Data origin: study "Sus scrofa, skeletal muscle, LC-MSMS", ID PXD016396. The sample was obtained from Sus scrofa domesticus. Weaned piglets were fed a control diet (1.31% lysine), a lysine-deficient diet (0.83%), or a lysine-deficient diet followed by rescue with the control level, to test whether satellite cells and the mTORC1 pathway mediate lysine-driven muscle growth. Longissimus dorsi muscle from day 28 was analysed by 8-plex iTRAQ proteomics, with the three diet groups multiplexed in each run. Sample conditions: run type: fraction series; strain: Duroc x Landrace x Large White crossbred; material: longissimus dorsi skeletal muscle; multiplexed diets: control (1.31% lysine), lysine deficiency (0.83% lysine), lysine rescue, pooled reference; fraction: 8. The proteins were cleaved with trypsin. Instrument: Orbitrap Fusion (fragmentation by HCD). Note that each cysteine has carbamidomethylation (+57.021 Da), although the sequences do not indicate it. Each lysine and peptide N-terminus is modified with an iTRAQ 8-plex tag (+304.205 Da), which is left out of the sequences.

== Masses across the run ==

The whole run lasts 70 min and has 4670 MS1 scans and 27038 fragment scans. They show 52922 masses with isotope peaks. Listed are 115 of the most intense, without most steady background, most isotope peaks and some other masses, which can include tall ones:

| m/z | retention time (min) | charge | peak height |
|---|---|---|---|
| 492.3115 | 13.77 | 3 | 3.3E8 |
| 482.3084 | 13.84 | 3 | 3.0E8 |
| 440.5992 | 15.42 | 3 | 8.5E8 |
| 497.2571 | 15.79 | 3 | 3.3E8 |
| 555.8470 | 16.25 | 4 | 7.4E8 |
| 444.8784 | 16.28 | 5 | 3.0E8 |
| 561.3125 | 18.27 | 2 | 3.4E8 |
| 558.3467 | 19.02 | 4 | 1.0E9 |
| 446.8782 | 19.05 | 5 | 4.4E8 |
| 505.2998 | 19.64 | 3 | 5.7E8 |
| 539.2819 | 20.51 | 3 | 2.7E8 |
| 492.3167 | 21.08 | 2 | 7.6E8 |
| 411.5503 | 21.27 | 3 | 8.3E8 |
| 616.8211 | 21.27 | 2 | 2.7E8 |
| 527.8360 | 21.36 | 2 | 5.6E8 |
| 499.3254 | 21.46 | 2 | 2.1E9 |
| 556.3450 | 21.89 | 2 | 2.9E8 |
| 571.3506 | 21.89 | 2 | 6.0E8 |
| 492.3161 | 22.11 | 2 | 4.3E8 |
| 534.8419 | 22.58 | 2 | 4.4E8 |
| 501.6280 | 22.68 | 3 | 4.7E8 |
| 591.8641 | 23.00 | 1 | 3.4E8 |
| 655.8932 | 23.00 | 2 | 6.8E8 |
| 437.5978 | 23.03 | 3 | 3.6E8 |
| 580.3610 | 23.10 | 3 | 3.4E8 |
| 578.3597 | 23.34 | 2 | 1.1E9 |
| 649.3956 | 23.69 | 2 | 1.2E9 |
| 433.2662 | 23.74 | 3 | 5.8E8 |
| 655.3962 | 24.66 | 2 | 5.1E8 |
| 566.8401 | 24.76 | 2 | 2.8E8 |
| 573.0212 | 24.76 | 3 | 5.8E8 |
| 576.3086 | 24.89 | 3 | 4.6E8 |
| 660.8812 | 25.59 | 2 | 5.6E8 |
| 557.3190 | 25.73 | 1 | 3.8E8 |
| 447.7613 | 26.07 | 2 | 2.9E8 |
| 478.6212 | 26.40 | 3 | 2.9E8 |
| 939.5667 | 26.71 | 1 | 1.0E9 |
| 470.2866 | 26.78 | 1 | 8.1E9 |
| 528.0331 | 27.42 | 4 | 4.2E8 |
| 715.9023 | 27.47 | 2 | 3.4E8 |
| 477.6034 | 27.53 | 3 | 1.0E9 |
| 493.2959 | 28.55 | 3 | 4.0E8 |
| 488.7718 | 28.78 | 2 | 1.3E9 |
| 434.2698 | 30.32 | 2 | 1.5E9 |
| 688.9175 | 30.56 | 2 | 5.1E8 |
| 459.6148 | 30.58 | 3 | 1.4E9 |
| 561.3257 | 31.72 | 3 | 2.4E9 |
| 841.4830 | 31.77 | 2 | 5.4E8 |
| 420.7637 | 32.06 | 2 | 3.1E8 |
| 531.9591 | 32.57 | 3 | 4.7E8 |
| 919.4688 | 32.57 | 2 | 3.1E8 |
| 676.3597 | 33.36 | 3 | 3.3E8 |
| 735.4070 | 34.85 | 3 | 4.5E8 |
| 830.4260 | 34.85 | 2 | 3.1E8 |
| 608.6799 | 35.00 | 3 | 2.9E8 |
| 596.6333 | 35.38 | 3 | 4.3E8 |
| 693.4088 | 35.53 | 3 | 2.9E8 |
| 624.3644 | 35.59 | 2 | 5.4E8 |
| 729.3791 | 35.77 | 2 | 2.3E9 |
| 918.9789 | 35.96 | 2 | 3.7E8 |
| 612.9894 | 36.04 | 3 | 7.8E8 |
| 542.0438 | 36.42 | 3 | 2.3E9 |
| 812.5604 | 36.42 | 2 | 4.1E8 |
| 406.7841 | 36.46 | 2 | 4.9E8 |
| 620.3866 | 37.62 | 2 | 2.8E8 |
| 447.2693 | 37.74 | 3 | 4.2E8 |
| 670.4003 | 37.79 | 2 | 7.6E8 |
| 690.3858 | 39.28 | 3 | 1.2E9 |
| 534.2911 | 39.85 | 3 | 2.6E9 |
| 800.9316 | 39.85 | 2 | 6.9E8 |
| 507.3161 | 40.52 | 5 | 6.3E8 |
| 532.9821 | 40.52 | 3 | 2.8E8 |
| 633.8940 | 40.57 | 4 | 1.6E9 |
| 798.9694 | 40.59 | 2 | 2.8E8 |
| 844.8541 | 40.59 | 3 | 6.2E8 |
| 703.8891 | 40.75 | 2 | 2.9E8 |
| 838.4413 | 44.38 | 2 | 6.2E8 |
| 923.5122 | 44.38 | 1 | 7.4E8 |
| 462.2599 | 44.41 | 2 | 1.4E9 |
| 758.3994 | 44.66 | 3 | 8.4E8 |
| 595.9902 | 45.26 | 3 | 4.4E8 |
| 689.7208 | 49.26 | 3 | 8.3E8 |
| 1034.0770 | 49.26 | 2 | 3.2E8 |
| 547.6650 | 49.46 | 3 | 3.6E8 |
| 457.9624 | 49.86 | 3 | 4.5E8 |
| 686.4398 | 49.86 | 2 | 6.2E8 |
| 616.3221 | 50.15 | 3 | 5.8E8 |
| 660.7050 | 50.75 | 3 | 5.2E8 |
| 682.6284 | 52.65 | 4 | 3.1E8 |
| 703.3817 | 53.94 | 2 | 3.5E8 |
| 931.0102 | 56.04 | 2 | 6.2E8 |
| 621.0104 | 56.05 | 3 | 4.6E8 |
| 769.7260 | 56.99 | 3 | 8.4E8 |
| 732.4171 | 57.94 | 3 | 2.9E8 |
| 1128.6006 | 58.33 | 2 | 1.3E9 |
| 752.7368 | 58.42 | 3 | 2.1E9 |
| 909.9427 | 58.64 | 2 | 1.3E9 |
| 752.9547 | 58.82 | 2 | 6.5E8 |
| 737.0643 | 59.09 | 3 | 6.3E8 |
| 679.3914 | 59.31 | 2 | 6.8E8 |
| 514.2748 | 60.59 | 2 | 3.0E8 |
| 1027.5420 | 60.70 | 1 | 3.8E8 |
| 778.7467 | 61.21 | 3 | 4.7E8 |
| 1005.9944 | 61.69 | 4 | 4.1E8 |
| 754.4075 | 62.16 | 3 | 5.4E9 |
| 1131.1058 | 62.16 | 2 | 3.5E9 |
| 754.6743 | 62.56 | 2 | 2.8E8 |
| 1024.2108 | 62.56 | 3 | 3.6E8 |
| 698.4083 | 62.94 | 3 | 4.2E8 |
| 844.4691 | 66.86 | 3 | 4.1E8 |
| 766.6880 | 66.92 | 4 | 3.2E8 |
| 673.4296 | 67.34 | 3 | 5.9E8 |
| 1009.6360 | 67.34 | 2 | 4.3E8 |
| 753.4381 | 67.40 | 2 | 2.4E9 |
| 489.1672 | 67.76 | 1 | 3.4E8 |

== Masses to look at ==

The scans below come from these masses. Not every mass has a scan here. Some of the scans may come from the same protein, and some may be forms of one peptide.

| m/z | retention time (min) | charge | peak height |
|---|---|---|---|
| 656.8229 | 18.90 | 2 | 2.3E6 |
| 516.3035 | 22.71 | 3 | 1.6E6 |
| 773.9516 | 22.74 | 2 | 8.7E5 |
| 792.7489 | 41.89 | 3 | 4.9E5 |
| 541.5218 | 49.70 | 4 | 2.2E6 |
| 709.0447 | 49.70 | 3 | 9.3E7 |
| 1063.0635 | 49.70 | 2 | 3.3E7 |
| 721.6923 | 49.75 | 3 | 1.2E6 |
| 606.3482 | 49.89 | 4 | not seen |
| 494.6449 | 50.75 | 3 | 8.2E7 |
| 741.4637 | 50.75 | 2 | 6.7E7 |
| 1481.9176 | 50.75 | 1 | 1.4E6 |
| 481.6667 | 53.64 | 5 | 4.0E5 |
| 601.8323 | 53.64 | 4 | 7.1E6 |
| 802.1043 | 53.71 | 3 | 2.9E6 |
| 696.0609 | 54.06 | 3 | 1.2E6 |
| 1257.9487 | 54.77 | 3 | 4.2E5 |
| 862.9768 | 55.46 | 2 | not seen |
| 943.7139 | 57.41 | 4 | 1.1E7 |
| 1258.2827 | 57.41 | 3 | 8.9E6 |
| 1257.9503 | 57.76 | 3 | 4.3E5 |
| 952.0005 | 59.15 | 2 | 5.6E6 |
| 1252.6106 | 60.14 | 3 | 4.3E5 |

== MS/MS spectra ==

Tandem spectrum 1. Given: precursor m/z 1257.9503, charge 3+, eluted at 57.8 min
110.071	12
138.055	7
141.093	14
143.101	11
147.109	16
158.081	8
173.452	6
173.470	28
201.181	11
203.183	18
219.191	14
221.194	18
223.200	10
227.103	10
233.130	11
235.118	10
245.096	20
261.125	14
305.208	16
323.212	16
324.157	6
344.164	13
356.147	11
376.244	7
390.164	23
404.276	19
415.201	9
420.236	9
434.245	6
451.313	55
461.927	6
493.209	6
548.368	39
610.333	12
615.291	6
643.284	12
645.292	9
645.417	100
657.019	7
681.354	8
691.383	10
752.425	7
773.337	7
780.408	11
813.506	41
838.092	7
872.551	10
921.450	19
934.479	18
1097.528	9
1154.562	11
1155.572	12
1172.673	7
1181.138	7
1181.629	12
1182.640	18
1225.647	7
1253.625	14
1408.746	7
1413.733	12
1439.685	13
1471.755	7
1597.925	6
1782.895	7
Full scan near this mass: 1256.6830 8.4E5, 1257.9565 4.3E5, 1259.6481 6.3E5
Assignment: VSAENEYGVGEPYEMPEPM(ox)VATEQPAPPK as its M+1 isotope
Match confidence: very low
Alternative assignments: VSAENEYGVGEPYEM(ox)PEPMVATEQPAPPK as its M+1 isotope, very low; VSAENEYGVGEP(ox)YEMPEPMVATEQPAPPK as its M+1 isotope, very low; VSAENEYGVGEPYEMP(ox)EPMVATEQPAPPK as its M+1 isotope, very low
Protein: Titin (A0A480SN35), if the peptide is right
Fragment assignments, assuming the first:
whole tag 305.208
y3++ 323.212
internal-EPY 390.164
b1 404.276
y1 451.313
y2 548.368
y3 645.417
b4 691.383
y5 813.506
b6 934.479
b7 1097.528
b8 1154.562
b8 13C 1155.572
y9-NH3 1225.647
b9 1253.625
b11 1439.685
y11-NH3 1471.755

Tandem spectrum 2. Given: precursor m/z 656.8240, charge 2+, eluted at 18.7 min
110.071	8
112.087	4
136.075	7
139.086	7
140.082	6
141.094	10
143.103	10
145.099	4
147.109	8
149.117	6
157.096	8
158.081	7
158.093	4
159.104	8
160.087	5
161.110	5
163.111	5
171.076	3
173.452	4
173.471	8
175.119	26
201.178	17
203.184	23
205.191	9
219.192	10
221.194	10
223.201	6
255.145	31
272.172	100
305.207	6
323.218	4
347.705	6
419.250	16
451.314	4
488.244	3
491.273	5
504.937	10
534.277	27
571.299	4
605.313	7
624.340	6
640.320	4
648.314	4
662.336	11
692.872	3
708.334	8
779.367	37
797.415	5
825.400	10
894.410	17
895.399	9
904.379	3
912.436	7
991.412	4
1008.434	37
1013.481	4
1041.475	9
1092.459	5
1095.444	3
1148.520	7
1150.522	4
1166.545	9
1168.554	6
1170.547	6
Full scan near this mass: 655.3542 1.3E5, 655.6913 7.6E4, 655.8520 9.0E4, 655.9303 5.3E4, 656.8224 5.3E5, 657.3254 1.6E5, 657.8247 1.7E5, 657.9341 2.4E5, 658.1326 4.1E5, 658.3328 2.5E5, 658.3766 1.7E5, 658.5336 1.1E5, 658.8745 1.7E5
Assignment: NDAGYSEPR
Match confidence: high
Alternative assignments: nothing close
Protein: Titin (A0A480SN35)
Fragment assignments:
immonium R-NH3 112.087
immonium Y 136.075
y1-NH3 158.093
y1 175.119
y2-NH3 255.145
y2 272.172
b1 419.250
y4 488.244
b2 534.277
b3 605.313
parent-NH3++ 648.314
b4 662.336
y6 708.334
y7 779.367
b5 825.400
y8 894.410
b6-NH3 895.399
b6 912.436
a7 1013.481
b7 1041.475

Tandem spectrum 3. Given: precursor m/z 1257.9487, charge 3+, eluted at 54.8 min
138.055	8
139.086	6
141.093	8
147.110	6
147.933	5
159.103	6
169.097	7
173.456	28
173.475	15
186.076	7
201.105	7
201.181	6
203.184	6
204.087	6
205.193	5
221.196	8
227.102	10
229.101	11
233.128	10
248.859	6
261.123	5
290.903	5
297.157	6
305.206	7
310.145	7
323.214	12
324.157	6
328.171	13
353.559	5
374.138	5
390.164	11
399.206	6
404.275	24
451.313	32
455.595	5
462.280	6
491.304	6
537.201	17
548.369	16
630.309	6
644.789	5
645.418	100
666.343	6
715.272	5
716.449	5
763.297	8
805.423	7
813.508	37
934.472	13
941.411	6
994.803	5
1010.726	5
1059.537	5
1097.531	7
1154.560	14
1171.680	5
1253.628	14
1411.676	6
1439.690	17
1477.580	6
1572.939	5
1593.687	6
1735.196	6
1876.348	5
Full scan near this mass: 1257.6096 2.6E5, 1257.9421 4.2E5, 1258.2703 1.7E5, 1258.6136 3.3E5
Assignment: VSAENEYGVGEPYEMPEPM(ox)VATEQPAPPK as its M+1 isotope
Match confidence: very low
Alternative assignments: VSAENEYGVGEPYEM(ox)PEPMVATEQPAPPK as its M+1 isotope, very low; VSAENEYGVGEP(ox)YEMPEPMVATEQPAPPK as its M+1 isotope, very low; VSAENEYGVGEPYEMP(ox)EPMVATEQPAPPK as its M+1 isotope, very low
Protein: Titin (A0A480SN35)
Fragment assignments, assuming the first:
internal-PA 169.097
internal-MP-CO 201.105
internal-EP 227.102
internal-MP 229.101
internal-PY-CO 233.128
internal-PY 261.123
y3++ 323.214
internal-EPM(ox) 374.138
internal-EPY 390.164
b1 404.275
y1 451.313
b2 491.304
y2 548.369
y3 645.418
y4 716.449
b5 805.423
y5 813.508
b6 934.472
b7 1097.531
b8 1154.560
y8 1171.680
b9 1253.628
b11 1439.690

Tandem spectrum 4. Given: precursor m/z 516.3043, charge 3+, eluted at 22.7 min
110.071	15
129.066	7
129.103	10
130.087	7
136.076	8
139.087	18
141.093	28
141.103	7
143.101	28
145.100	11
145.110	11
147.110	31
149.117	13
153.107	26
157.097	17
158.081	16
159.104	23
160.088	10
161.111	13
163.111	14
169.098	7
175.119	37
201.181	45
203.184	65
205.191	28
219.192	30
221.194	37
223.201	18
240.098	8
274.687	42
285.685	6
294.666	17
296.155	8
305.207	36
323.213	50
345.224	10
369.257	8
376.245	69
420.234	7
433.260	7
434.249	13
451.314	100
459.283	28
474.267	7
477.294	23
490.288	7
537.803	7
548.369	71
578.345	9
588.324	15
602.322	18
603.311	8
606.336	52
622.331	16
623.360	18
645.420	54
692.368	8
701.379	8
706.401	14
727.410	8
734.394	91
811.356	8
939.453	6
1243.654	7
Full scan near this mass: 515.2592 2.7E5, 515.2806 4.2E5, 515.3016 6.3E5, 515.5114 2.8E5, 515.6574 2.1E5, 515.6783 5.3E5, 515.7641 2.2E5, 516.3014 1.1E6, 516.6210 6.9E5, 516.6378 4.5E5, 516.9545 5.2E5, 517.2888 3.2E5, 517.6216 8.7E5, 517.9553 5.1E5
Assignment: ATEQPAPPK
Match confidence: high
Alternative assignments: nothing close
Protein: Titin (A0A480SN35)
Fragment assignments:
internal-PA 169.098
y2++ 274.687
y3++ 323.213
b1 376.245
y1 451.314
b2-H2O 459.283
b2 477.294
y2 548.369
a3 578.345
b3-H2O 588.324
b3 606.336
y3 645.420
a4 706.401
b4 734.394

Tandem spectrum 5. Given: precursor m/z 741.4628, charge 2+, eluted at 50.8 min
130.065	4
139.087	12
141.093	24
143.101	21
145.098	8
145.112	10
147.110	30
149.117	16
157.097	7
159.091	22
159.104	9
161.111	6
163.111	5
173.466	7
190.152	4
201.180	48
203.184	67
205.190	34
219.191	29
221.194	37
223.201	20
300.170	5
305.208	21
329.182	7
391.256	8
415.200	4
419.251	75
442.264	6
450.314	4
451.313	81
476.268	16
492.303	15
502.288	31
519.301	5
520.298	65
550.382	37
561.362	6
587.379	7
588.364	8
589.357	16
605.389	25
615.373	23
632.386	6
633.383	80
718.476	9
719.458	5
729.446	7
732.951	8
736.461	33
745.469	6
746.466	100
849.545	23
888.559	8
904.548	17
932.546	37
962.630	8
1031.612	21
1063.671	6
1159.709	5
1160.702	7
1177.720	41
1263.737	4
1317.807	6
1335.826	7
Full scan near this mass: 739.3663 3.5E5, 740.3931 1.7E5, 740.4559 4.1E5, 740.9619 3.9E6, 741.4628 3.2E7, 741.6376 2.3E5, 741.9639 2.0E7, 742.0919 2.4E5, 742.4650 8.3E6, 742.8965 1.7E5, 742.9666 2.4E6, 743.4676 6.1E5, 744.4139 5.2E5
Assignment: NTILWVK
Match confidence: high
Alternative assignments: nothing close
Protein: Titin (A0A480SN35)
Fragment assignments:
immonium W 159.091
internal-LW 300.170
whole tag 305.208
a1 391.256
b1 419.251
y1 451.313
a2 492.303
b2-H2O 502.288
b2 520.298
y2 550.382
a3 605.389
b3-H2O 615.373
b3 633.383
a4 718.476
b4-NH3 729.446
parent-NH3++ 732.951
y3 736.461
b4 746.466
y4 849.545
a5 904.548
b5 932.546
y5 962.630
b6 1031.612
y6 1063.671

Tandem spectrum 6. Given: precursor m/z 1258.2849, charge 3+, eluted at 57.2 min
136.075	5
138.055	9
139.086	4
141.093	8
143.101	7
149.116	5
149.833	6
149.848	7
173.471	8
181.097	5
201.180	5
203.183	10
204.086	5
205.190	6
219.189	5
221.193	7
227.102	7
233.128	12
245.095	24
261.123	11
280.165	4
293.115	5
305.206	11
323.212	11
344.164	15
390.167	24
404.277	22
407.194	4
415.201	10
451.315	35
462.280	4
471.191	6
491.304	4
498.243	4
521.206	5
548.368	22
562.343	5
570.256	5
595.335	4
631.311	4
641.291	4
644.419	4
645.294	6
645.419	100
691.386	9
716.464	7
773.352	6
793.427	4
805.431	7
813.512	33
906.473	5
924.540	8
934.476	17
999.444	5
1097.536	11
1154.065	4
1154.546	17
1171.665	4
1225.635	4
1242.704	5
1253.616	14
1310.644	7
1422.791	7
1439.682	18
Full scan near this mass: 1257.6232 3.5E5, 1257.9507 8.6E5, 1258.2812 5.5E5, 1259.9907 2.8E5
Assignment: VSAENEYGVGEPYEMPEPM(ox)VATEQPAPPK as its M+2 isotope
Match confidence: medium
Alternative assignments: VSAENEYGVGEPYEMPEP(ox)MVATEQPAPPK as its M+2 isotope, very low
Protein: Titin (A0A480SN35)
Fragment assignments, assuming the first:
immonium Y 136.075
internal-EP 227.102
internal-PY-CO 233.128
internal-PM(ox) 245.095
internal-PY 261.123
y3++ 323.212
internal-PM(ox)V 344.164
b1 404.277
internal-PM(ox)VA 415.201
y1 451.315
internal-PEPM(ox) 471.191
b2 491.304
internal-PYEM 521.206
y2 548.368
b3 562.343
internal-PEPM(ox)V 570.256
internal-PEPM(ox)VA 641.291
y3 645.419
b4 691.386
y4 716.464
y12++ 793.427
b5 805.431
y5 813.512
y14++ 906.473
y6-NH3 924.540
b6 934.476
b7 1097.536
b8 1154.546
y8 1171.665
a9 1225.635
y9 1242.704
b9 1253.616
b10 1310.644
b11 1439.682

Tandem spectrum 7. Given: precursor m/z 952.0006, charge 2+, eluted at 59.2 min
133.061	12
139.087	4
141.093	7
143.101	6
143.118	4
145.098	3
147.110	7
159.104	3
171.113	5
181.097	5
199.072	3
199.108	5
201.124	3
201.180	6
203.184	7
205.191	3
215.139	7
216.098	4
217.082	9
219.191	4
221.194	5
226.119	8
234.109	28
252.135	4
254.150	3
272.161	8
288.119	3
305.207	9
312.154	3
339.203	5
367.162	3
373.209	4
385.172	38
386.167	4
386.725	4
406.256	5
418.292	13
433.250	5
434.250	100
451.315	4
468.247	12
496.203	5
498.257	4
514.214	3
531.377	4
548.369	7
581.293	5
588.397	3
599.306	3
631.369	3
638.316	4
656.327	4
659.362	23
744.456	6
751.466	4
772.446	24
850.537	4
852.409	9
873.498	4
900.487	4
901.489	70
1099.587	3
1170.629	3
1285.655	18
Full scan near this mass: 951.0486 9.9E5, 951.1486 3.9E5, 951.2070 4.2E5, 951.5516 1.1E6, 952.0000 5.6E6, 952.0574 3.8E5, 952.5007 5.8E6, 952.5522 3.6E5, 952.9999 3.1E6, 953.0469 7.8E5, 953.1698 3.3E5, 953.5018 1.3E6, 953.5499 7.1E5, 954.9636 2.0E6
Assignment: EPQIEPTADLTGITN
Match confidence: high
Alternative assignments: nothing close
Protein: Titin (A0A480SN35)
Fragment assignments:
y1 133.061
internal-GI-CO 143.118
internal-GI 171.113
internal-PT-H2O 181.097
internal-PT 199.108
internal-LT 215.139
y2-H2O 216.098
y2-NH3 217.082
internal-PQ 226.119
y2 234.109
internal-LTG-H2O 254.150
internal-LTG 272.161
internal-TAD 288.119
internal-PQI 339.203
internal-TGIT 373.209
internal-PTAD 385.172
a1 406.256
b1 434.250
internal-PTADL 498.257
a3 631.369
b3 659.362
a4 744.456
b4 772.446
a5 873.498
b5 901.489
b7 1099.587
b8 1170.629
b9 1285.655

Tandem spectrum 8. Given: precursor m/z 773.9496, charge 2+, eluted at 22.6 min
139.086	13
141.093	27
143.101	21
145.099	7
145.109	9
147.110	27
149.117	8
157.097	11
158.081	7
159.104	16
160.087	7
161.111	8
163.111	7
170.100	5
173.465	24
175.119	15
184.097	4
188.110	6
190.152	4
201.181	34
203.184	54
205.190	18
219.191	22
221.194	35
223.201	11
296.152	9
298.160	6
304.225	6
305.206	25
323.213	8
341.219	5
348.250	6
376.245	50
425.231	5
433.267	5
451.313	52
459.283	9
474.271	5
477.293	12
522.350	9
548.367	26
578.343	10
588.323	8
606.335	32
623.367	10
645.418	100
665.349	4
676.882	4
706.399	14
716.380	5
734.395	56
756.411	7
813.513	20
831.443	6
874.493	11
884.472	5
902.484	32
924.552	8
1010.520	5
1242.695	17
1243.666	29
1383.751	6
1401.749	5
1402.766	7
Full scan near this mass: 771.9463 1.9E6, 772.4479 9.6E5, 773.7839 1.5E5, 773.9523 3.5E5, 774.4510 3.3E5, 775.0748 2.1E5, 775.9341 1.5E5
Same neutral mass as scan 4, in a different charge state and at about the same time. The peaks in common include scan 4's b1, b2, b3, b4, y1, y2 and y3.
Assignment: ATEQPAPPK
Match confidence: high
Alternative assignments: nothing close
Protein: Titin (A0A480SN35)
Fragment assignments:
a1 348.250
b1 376.245
y1 451.313
b2-H2O 459.283
b2 477.293
y2 548.367
a3 578.343
b3-H2O 588.323
b3 606.335
y3 645.418
a4 706.399
b4-H2O 716.380
b4 734.395
y5 813.513
b5 831.443
b6-H2O 884.472
b6 902.484

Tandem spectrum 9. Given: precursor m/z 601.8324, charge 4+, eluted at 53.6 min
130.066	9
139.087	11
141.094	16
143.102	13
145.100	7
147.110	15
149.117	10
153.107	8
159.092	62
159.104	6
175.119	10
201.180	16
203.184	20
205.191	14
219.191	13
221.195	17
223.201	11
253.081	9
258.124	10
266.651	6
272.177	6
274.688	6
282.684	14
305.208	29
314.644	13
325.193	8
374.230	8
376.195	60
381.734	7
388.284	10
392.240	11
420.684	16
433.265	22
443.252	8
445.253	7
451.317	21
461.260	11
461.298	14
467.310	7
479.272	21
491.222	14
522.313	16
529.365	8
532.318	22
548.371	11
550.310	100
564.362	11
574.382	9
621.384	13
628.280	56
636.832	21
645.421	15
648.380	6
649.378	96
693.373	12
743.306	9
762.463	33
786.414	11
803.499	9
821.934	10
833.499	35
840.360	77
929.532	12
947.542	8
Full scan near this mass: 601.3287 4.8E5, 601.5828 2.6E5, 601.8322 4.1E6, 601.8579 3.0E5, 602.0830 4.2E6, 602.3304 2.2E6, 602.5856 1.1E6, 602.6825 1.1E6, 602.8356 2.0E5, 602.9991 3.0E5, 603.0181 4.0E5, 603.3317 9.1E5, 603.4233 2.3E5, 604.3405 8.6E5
Assignment: SSAVLAWLKPDHDGGSR
Match confidence: high
Alternative assignments: nothing close
Protein: Titin (A0A480SN35)
Fragment assignments:
immonium W 159.092
y1 175.119
internal-AW 258.124
y6++ 314.644
y4 376.195
b1 392.240
y8++ 420.684
b2-H2O 461.260
b2 479.272
y5 491.222
a3 522.313
b3 550.310
a4 621.384
y6 628.280
y9++ 636.832
b4 649.378
y10++ 693.373
y7 743.306
b5 762.463
y11++ 786.414
y12++ 821.934
b6 833.499
y8 840.360

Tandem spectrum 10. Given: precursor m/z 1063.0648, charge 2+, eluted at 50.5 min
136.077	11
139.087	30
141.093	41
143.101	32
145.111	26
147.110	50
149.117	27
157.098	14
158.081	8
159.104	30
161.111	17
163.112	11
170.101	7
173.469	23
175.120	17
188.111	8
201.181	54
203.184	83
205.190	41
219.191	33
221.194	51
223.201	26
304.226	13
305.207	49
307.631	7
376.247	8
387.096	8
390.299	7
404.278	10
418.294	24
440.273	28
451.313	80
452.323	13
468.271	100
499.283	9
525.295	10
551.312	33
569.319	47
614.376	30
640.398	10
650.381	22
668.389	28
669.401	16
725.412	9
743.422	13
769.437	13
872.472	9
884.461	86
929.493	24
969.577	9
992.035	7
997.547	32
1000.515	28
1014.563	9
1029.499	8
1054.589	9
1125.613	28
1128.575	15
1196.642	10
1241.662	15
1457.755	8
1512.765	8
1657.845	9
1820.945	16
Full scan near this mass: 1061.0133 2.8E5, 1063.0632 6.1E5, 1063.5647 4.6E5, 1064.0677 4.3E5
Assignment: YTVTDLQAGEEYK
Match confidence: high
Alternative assignments: nothing close
Protein: Titin (A0A480SN35)
Fragment assignments:
immonium Y 136.077
a1 440.273
y1 451.313
b1 468.271
b2-H2O 551.312
b2 569.319
y2 614.376
a3 640.398
b3-H2O 650.381
b3 668.389
y3-H2O 725.412
y3 743.422
b4 769.437
y4 872.472
b5 884.461
y5 929.493
b6 997.547
y6 1000.515
b7 1125.613
y7 1128.575
b8 1196.642
y8 1241.662
y10 1457.755
y12 1657.845

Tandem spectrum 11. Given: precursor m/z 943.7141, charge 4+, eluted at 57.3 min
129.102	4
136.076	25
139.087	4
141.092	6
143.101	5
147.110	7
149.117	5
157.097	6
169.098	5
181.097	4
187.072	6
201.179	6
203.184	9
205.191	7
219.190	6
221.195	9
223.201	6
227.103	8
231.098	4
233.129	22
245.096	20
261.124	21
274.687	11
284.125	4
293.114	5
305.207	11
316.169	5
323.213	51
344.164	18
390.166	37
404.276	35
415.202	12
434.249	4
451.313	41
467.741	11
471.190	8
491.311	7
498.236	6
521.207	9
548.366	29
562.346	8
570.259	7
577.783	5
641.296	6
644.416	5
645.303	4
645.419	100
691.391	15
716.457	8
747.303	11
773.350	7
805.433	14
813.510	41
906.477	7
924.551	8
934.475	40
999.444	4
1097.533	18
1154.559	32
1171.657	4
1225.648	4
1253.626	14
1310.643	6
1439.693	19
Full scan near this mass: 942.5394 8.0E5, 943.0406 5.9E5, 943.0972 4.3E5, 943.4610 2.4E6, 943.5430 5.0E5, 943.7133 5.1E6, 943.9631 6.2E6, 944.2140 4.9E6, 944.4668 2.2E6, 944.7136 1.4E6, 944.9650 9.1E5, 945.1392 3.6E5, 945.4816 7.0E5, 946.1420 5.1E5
Assignment: VSAENEYGVGEPYEMPEPM(ox)VATEQPAPPK as its M+1 isotope
Match confidence: low
Alternative assignments: VSAENEYGVGEPYEMP(ox)EPMVATEQPAPPK as its M+1 isotope, very low; VSAENEYGVGEPYEMPEP(ox)MVATEQPAPPK as its M+1 isotope, very low; VSAENEYGVGEPYEM(ox)PEPMVATEQPAPPK as its M+1 isotope, very low
Protein: Titin (A0A480SN35)
Fragment assignments, assuming the first:
internal-GV-CO 129.102
immonium Y 136.076
internal-GV 157.097
internal-PA 169.098
internal-GE 187.072
internal-EP 227.103
internal-TE 231.098
internal-PY-CO 233.129
internal-PM(ox) 245.096
internal-PY 261.124
y2++ 274.687
internal-GEP 284.125
internal-EY 293.114
y3++ 323.213
internal-PM(ox)V 344.164
internal-EPY 390.166
b1 404.276
internal-PM(ox)VA 415.202
y1 451.313
internal-PEPM(ox) 471.190
b2 491.311
internal-PYEM 521.207
y2 548.366
b3 562.346
internal-PEPM(ox)V 570.259
internal-PEPM(ox)VA 641.296
y3 645.419
b4 691.391
y4 716.457
internal-PYEMPE 747.303
b5 805.433
y5 813.510
y14++ 906.477
y6-NH3 924.551
b6 934.475
b7 1097.533
b8 1154.559
y8 1171.657
b9 1253.626
b10 1310.643
b11 1439.693

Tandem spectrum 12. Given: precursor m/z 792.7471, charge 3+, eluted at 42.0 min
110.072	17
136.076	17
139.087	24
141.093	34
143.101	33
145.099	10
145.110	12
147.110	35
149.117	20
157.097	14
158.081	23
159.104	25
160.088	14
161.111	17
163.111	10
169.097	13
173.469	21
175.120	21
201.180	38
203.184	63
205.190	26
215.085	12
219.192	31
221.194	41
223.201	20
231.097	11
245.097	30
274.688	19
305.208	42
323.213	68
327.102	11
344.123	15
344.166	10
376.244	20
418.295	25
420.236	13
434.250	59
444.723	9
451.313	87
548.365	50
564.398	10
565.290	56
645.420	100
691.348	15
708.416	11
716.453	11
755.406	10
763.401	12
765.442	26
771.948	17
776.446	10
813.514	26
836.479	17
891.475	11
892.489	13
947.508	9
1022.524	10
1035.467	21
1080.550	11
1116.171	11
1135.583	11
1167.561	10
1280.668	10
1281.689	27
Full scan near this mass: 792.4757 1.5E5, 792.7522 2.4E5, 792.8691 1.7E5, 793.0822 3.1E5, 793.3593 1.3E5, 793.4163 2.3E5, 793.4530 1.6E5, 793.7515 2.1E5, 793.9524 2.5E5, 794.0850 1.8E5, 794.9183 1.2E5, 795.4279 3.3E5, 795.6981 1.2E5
Compared with scan 4, this peptide measures about 829.33 Da heavier. Recurring here: scan 4's y1, y2, y2++, y3 and y3++.
Assignment: EMPEPM(ox)VATEQPAPPK
Match confidence: fairly high
Alternative assignments: nothing close
Protein: Titin (A0A480SN35)
Fragment assignments:
y2++ 274.688
whole tag 305.208
y3++ 323.213
b1 434.250
y1 451.313
y2 548.365
b2 565.290
y3 645.420
y4 716.453
y5 813.514
b6 1035.467

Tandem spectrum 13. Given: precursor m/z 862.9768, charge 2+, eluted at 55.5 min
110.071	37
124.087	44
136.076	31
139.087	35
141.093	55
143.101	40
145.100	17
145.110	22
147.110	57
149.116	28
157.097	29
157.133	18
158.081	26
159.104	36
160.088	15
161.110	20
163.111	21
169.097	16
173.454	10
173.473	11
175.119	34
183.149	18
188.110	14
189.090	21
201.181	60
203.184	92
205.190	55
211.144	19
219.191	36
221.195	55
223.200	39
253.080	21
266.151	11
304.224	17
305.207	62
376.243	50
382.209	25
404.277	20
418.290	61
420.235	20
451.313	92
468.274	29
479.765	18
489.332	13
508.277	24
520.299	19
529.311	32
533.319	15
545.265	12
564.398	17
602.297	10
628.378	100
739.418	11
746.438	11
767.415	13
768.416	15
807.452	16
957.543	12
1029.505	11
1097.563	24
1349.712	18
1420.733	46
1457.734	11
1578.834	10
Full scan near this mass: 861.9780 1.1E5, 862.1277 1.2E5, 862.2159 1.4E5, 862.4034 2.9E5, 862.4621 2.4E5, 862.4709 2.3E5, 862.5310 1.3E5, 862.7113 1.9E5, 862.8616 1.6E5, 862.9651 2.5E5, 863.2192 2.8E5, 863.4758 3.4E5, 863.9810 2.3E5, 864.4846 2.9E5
Assignment: AGSTFTIDVPISGR
Match confidence: medium
Alternative assignments: nothing close
Protein: Titin (A0A480SN35), if the peptide is right
Fragment assignments:
y1 175.119
b1 376.243
y8-NH3++ 420.235
b3 520.299
y5 529.311
y6 628.378
b5 768.416
y9 957.543
b8 1097.563
y13 1349.712

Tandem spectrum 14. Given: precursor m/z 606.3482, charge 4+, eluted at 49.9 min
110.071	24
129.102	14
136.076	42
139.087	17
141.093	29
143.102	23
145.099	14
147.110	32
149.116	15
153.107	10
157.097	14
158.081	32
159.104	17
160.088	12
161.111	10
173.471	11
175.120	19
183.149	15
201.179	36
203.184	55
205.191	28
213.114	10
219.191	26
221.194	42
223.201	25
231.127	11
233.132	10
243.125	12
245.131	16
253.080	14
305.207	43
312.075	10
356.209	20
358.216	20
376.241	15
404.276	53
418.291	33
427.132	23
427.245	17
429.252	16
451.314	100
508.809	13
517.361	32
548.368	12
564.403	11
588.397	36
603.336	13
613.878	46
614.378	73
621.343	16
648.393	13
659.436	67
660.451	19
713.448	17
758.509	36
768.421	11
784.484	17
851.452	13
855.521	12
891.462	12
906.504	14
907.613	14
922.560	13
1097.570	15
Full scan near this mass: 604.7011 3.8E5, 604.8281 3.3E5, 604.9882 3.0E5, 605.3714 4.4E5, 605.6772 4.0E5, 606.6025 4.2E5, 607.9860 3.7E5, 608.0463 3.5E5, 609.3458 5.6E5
Assignment: AGSTFTIDVPISGRPAPK
Match confidence: fairly high
Alternative assignments: nothing close
Protein: Titin (A0A480SN35)
Fragment assignments:
b1 376.241
y1 451.314
y7++ 508.809
y2 548.368
b4-H2O 603.336
y9++ 613.878
b4 621.343
b5 768.421
b6-H2O 851.452
y5-NH3 855.521
b8 1097.570

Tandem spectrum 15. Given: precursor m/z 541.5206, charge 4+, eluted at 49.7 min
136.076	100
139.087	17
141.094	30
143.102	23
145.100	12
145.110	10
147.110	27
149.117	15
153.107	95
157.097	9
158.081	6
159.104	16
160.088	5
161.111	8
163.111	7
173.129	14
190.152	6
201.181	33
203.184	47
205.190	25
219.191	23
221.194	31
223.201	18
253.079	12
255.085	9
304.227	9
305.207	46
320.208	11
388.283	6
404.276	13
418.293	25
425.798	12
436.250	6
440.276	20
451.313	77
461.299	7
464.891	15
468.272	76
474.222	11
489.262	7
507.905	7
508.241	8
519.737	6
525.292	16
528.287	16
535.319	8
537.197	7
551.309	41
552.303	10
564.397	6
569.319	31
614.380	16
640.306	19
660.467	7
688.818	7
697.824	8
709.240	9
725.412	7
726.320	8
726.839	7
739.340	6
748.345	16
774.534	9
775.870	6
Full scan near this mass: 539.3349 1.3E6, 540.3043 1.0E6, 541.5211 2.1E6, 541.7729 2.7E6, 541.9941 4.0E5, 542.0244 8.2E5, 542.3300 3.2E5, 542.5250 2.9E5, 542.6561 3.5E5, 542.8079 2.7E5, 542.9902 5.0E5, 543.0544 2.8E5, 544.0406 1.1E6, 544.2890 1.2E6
Relative to scan 10, this peptide measures about 37.94 Da heavier. Recurring here: scan 10's b1, b2, y1 and y2.
Assignment: YTVTDLQAGEEYK + a calcium ion in place of two protons (+37.947 Da) (site open)
Match confidence: fairly high
Alternative assignments: nothing close
Protein: Titin (A0A480SN35)
Fragment assignments:
immonium Y 136.076
a1 440.276
y1 451.313
b1 468.272
y6++ 519.737
b2-H2O 551.309
b2 569.319
y2 614.380
y8++ 640.306
y9-H2O++ 688.818
y9++ 697.824
y3-H2O 725.412
y10-H2O++ 739.340
y10++ 748.345

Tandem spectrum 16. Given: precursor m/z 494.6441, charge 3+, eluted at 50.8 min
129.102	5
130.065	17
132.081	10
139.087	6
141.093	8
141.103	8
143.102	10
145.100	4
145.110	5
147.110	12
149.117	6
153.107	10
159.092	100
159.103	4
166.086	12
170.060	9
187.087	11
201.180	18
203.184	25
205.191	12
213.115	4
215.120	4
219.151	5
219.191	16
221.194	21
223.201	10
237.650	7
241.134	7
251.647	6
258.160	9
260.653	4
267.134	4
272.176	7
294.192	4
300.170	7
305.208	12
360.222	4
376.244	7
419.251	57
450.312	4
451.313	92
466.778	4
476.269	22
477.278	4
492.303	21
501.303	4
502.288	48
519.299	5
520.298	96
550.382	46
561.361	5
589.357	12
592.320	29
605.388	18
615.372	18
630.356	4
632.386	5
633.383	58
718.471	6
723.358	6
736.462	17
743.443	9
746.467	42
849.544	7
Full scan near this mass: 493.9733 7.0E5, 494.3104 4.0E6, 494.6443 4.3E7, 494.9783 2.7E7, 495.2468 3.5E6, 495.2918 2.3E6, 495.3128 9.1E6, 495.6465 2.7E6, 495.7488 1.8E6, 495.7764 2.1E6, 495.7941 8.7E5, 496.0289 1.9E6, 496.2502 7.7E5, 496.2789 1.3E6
Same neutral mass as scan 5, at another charge and at about the same time. The peaks in common include that scan's b1, b2, b3, b4, y1, y2, y3 and y4.
Assignment: NTILWVK
Match confidence: high
Alternative assignments: nothing close
Protein: Titin (A0A480SN35)
Fragment assignments:
immonium W 159.092
internal-LW-CO 272.176
internal-LW 300.170
whole tag 305.208
y3-NH3++ 360.222
b1 419.251
y1 451.313
a2 492.303
b2-H2O 502.288
b2 520.298
y2 550.382
a3 605.388
b3-H2O 615.372
b3 633.383
a4 718.471
y3 736.462
b4 746.467
y4 849.544

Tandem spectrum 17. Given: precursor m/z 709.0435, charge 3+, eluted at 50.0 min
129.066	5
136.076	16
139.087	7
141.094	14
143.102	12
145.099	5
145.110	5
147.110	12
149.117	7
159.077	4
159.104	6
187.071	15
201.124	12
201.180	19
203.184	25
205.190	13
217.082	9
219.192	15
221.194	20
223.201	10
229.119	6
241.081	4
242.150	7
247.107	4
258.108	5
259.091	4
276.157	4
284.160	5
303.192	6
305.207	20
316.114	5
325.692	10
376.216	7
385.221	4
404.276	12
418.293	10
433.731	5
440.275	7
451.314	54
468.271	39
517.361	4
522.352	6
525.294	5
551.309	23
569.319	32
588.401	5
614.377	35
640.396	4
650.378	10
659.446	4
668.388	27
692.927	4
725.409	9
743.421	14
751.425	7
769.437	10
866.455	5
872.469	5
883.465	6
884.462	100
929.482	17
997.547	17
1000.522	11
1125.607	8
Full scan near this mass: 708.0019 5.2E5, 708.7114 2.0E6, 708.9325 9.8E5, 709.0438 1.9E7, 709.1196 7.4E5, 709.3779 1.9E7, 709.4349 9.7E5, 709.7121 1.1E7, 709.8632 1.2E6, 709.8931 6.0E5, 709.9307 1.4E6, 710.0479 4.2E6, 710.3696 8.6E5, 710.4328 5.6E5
Same neutral mass as scan 10, at another charge and at about the same time. Shared peaks include scan 10's b6, b7, y1, y2, y3, y4, y5 and y6.
Assignment: YTVTDLQAGEEYK
Match confidence: high
Alternative assignments: nothing close
Protein: Titin (A0A480SN35)
Fragment assignments:
internal-AG 129.066
immonium Y 136.076
internal-GE-CO 159.077
internal-GE 187.071
internal-TV 201.124
internal-TD 217.082
internal-DL 229.119
internal-EE-H2O 241.081
internal-LQ 242.150
internal-AGE 258.108
internal-EE 259.091
internal-GEE 316.114
a1 440.275
y1 451.314
b1 468.271
b2-H2O 551.309
b2 569.319
y2 614.377
a3 640.396
b3-H2O 650.378
b3 668.388
y3-H2O 725.409
y3 743.421
b4-H2O 751.425
b4 769.437
b5-H2O 866.455
y4 872.469
b5 884.462
y5 929.482
b6 997.547
y6 1000.522
b7 1125.607

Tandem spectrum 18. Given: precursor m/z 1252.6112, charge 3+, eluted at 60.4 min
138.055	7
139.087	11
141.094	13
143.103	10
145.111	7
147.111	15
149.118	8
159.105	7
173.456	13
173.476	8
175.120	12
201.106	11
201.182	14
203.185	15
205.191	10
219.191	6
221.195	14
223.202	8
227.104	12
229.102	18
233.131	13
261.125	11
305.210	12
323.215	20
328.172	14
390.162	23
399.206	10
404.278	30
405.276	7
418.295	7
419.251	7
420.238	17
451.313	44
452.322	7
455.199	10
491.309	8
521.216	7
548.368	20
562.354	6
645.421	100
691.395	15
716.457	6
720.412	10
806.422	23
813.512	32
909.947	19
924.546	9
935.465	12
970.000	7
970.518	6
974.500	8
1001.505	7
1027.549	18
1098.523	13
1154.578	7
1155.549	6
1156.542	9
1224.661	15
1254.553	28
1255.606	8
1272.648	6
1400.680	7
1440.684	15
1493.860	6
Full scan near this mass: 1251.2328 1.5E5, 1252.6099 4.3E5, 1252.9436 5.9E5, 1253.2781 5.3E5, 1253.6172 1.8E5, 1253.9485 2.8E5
Compared with scan 4, the neutral mass is about 2208.92 Da heavier. The peaks in common include scan 4's y1, y2, y3 and y3++.
Assignment: VSAEN(deam)EYGVGEPYEMPEPMVATEQPAPPK
Match confidence: high
Alternative assignments: nothing close
Protein: Titin (A0A480SN35)
Fragment assignments:
internal-MP-CO 201.106
internal-EP 227.104
internal-MP 229.102
internal-PY 261.125
whole tag 305.210
y3++ 323.215
internal-PMVA 399.206
b1 404.278
y1 451.313
internal-MPEP 455.199
b2 491.309
y2 548.368
b3 562.354
y3 645.421
b4 691.395
y4 716.457
b5 806.422
y5 813.512
y6-NH3 924.546
b6 935.465
b7 1098.523
b8 1155.549
b11 1440.684

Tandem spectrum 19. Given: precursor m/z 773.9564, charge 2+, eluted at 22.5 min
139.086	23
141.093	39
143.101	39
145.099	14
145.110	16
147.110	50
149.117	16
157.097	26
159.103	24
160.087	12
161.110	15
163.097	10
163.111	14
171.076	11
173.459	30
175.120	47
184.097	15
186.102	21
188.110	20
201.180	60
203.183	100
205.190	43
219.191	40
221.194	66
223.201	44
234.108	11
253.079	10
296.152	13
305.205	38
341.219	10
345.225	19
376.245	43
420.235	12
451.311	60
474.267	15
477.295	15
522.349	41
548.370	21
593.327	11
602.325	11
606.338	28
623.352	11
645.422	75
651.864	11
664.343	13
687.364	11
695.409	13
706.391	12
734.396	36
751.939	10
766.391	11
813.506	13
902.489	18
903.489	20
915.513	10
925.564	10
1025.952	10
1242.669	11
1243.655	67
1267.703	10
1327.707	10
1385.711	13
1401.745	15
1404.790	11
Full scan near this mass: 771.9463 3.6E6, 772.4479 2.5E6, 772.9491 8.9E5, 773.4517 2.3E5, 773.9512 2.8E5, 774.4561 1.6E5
Same neutral mass as scan 4, at another charge and at about the same time. Shared peaks include scan 4's b1, b2, b3, b4, y1, y2 and y3.
Assignment: ATEQPAPPK
Match confidence: high
Alternative assignments: nothing close
Protein: Titin (A0A480SN35)
Fragment assignments:
b1 376.245
y1 451.311
b2 477.295
y2 548.370
b3 606.338
y3 645.422
b4 734.396
y5 813.506
b6 902.489
b6 13C 903.489

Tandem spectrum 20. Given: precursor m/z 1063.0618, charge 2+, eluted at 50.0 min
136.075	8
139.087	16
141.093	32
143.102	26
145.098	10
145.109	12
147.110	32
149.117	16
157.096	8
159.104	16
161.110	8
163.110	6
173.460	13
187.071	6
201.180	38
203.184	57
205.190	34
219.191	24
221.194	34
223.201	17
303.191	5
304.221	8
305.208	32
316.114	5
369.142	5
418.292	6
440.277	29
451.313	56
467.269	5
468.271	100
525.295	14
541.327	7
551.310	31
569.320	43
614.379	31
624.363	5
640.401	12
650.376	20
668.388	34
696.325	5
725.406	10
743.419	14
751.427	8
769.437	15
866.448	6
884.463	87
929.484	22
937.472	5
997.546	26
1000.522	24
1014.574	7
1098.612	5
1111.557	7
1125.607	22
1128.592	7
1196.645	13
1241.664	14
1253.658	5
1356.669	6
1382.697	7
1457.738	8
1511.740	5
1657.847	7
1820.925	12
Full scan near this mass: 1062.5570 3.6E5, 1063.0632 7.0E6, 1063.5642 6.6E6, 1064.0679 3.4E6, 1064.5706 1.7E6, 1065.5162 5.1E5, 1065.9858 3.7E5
Same neutral mass as scan 17, at another charge and at about the same time. Shared peaks include scan 17's b5, b6, b7, y1, y2, y3, y5 and y6.
Assignment: YTVTDLQAGEEYK
Match confidence: high
Alternative assignments: nothing close
Protein: Titin (A0A480SN35)
Fragment assignments:
immonium Y 136.075
internal-GE 187.071
internal-GEE 316.114
a1 440.277
y1 451.313
b1 468.271
a2 541.327
b2-H2O 551.310
b2 569.320
y2 614.379
a3 640.401
b3-H2O 650.376
b3 668.388
y3-H2O 725.406
y3 743.419
b4-H2O 751.427
b4 769.437
b5-H2O 866.448
b5 884.463
y5 929.484
b6 997.546
y6 1000.522
y7-NH3 1111.557
b7 1125.607
y7 1128.592
b8 1196.645
y8 1241.664
b9 1253.658
y9 1356.669
b10 1382.697
y10 1457.738
b11 1511.740
y12 1657.847

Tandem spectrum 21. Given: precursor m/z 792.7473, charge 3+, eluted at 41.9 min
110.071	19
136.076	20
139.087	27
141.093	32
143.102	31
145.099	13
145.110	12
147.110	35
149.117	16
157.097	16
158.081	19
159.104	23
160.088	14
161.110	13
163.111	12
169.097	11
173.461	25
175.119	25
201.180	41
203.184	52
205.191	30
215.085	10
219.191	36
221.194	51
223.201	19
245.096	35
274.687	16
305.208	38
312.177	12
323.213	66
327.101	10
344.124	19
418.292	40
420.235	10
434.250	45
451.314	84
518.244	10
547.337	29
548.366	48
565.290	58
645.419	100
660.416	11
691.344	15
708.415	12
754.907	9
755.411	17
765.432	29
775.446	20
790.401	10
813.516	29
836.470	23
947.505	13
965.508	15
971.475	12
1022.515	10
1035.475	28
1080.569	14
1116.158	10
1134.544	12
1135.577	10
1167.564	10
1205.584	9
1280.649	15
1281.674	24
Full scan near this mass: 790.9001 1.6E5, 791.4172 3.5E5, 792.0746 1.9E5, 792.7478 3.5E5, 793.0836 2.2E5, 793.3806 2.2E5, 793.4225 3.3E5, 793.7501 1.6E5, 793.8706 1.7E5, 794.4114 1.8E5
The same precursor as scan 12 and at about the same time. Shared peaks include scan 12's b2, b6, y1, y2, y2++, y3, y3++ and y5.
Assignment: EMPEPM(ox)VATEQPAPPK
Match confidence: low
Alternative assignments: EMP(ox)EPMVATEQPAPPK, very low; EMPEP(ox)MVATEQPAPPK, very low
Protein: Titin (A0A480SN35)
Fragment assignments, assuming the first:
y2++ 274.687
y3++ 323.213
b1 434.250
y1 451.314
y2 548.366
b2 565.290
y3 645.419
y5 813.516
b6-CH4SO 971.475
b6 1035.475
b7 1134.544
b8 1205.584

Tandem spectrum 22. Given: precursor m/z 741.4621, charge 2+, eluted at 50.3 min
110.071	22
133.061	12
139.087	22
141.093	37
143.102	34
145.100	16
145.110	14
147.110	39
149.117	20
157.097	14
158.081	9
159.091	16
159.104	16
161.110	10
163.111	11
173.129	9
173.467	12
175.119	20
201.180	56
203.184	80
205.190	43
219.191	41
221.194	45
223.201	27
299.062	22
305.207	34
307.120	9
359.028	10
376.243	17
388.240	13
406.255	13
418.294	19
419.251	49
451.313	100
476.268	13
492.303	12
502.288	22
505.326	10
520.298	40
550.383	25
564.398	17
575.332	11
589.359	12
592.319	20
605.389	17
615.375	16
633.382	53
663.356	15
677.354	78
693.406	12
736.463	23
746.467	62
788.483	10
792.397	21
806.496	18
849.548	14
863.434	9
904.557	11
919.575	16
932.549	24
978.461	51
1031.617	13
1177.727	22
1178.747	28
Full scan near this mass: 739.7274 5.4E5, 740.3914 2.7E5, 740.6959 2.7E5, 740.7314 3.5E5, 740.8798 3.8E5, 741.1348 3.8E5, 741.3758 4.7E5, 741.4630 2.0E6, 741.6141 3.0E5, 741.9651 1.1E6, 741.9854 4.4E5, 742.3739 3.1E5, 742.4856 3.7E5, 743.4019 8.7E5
The same neutral mass as scan 16, in a different charge state and at about the same time. Shared peaks include scan 16's b1, b2, b3, b4, y1, y2, y3 and y4.
Assignment: NTILWVK
Match confidence: high
Alternative assignments: nothing close
Protein: Titin (A0A480SN35)
Fragment assignments:
immonium W 159.091
b1 419.251
y1 451.313
a2 492.303
b2-H2O 502.288
b2 520.298
y2 550.383
a3 605.389
b3-H2O 615.375
b3 633.382
y3 736.463
b4 746.467
y4 849.548
b5 932.549
b6 1031.617

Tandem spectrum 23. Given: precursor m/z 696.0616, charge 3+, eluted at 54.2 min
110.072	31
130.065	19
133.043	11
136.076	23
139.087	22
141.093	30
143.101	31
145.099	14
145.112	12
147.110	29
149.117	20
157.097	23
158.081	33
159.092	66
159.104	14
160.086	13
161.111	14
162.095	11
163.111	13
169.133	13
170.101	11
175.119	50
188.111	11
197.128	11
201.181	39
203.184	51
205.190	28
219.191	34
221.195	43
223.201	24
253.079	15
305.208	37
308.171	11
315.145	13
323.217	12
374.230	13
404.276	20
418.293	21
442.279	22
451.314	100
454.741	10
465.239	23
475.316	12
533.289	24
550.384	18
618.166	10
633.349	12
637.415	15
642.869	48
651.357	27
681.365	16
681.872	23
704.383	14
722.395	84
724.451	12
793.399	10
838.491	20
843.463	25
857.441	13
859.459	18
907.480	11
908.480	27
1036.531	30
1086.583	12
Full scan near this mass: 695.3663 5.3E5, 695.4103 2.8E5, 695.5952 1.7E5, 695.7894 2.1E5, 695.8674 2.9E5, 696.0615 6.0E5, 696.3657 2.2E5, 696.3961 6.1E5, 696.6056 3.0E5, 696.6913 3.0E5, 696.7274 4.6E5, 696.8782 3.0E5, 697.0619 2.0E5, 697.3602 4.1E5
Assignment: SGTTAWQLVNSSVK
Match confidence: high
Alternative assignments: nothing close
Protein: Titin (A0A480SN35)
Fragment assignments:
immonium W 159.092
y1 451.314
y2 550.384
b4-H2O 633.349
y3 637.415
b4 651.357
b5-H2O 704.383
b5 722.395
y4 724.451
y5 838.491
b6 908.480
b7 1036.531

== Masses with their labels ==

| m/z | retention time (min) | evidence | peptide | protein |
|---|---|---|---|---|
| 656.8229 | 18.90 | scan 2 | NDAGYSEPR | Titin (A0A480SN35) |
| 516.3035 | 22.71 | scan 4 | ATEQPAPPK | Titin (A0A480SN35) |
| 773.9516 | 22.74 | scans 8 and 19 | ATEQPAPPK | Titin (A0A480SN35) |
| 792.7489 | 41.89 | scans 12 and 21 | EMPEPM(ox)VATEQPAPPK | Titin (A0A480SN35) |
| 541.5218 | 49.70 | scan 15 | YTVTDLQAGEEYK, carrying a calcium ion in place of two protons (+37.947 Da) at an undetermined site | Titin (A0A480SN35) |
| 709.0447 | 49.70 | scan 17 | YTVTDLQAGEEYK | Titin (A0A480SN35) |
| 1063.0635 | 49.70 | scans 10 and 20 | YTVTDLQAGEEYK | Titin (A0A480SN35) |
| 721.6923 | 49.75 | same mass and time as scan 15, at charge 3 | YTVTDLQAGEEYK and a calcium ion in place of two protons (+37.947 Da), position not fixed by the fragments | Titin (A0A480SN35) |
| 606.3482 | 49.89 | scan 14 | AGSTFTIDVPISGRPAPK | Titin (A0A480SN35) |
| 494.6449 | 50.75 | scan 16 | NTILWVK | Titin (A0A480SN35) |
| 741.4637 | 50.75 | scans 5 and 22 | NTILWVK | Titin (A0A480SN35) |
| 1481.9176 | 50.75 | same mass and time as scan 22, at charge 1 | NTILWVK | Titin (A0A480SN35) |
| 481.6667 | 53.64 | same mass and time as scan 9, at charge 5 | SSAVLAWLKPDHDGGSR | Titin (A0A480SN35) |
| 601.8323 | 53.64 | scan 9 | SSAVLAWLKPDHDGGSR | Titin (A0A480SN35) |
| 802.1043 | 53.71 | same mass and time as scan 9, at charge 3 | SSAVLAWLKPDHDGGSR | Titin (A0A480SN35) |
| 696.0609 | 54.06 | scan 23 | SGTTAWQLVNSSVK | Titin (A0A480SN35) |
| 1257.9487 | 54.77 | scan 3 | VSAENEYGVGEPYEMPEPM(ox)VATEQPAPPK as its M+1 isotope (site uncertain) | Titin (A0A480SN35) |
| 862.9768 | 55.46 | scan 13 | AGSTFTIDVPISGR (uncertain) | Titin (A0A480SN35), if the peptide is right |
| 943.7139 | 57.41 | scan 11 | VSAENEYGVGEPYEMPEPM(ox)VATEQPAPPK as its M+1 isotope (site uncertain) | Titin (A0A480SN35) |
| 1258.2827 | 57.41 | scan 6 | VSAENEYGVGEPYEMPEPM(ox)VATEQPAPPK as its M+2 isotope (site uncertain) | Titin (A0A480SN35) |
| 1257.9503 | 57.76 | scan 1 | VSAENEYGVGEPYEMPEPM(ox)VATEQPAPPK as its M+1 isotope (only a guess) | Titin (A0A480SN35), if the peptide is right |
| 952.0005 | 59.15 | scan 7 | EPQIEPTADLTGITN | Titin (A0A480SN35) |
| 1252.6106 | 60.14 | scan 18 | VSAEN(deam)EYGVGEPYEMPEPMVATEQPAPPK | Titin (A0A480SN35) |

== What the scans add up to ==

- Scans 2, 3, 4, 5, 6, 7, 8, 9, 10, 11, 12, 14, 15, 16, 17, 18, 19, 20, 21, 22 and 23: 10 peptides of Titin (A0A480SN35). These scans cover residues 23088-23100, 23297-23325, 23335-23351, 23397-23405, 23415-23429, 23436-23453, 23558-23571 and 23658-23664 of its 28113 residues. Scans 1 and 13 may belong here too.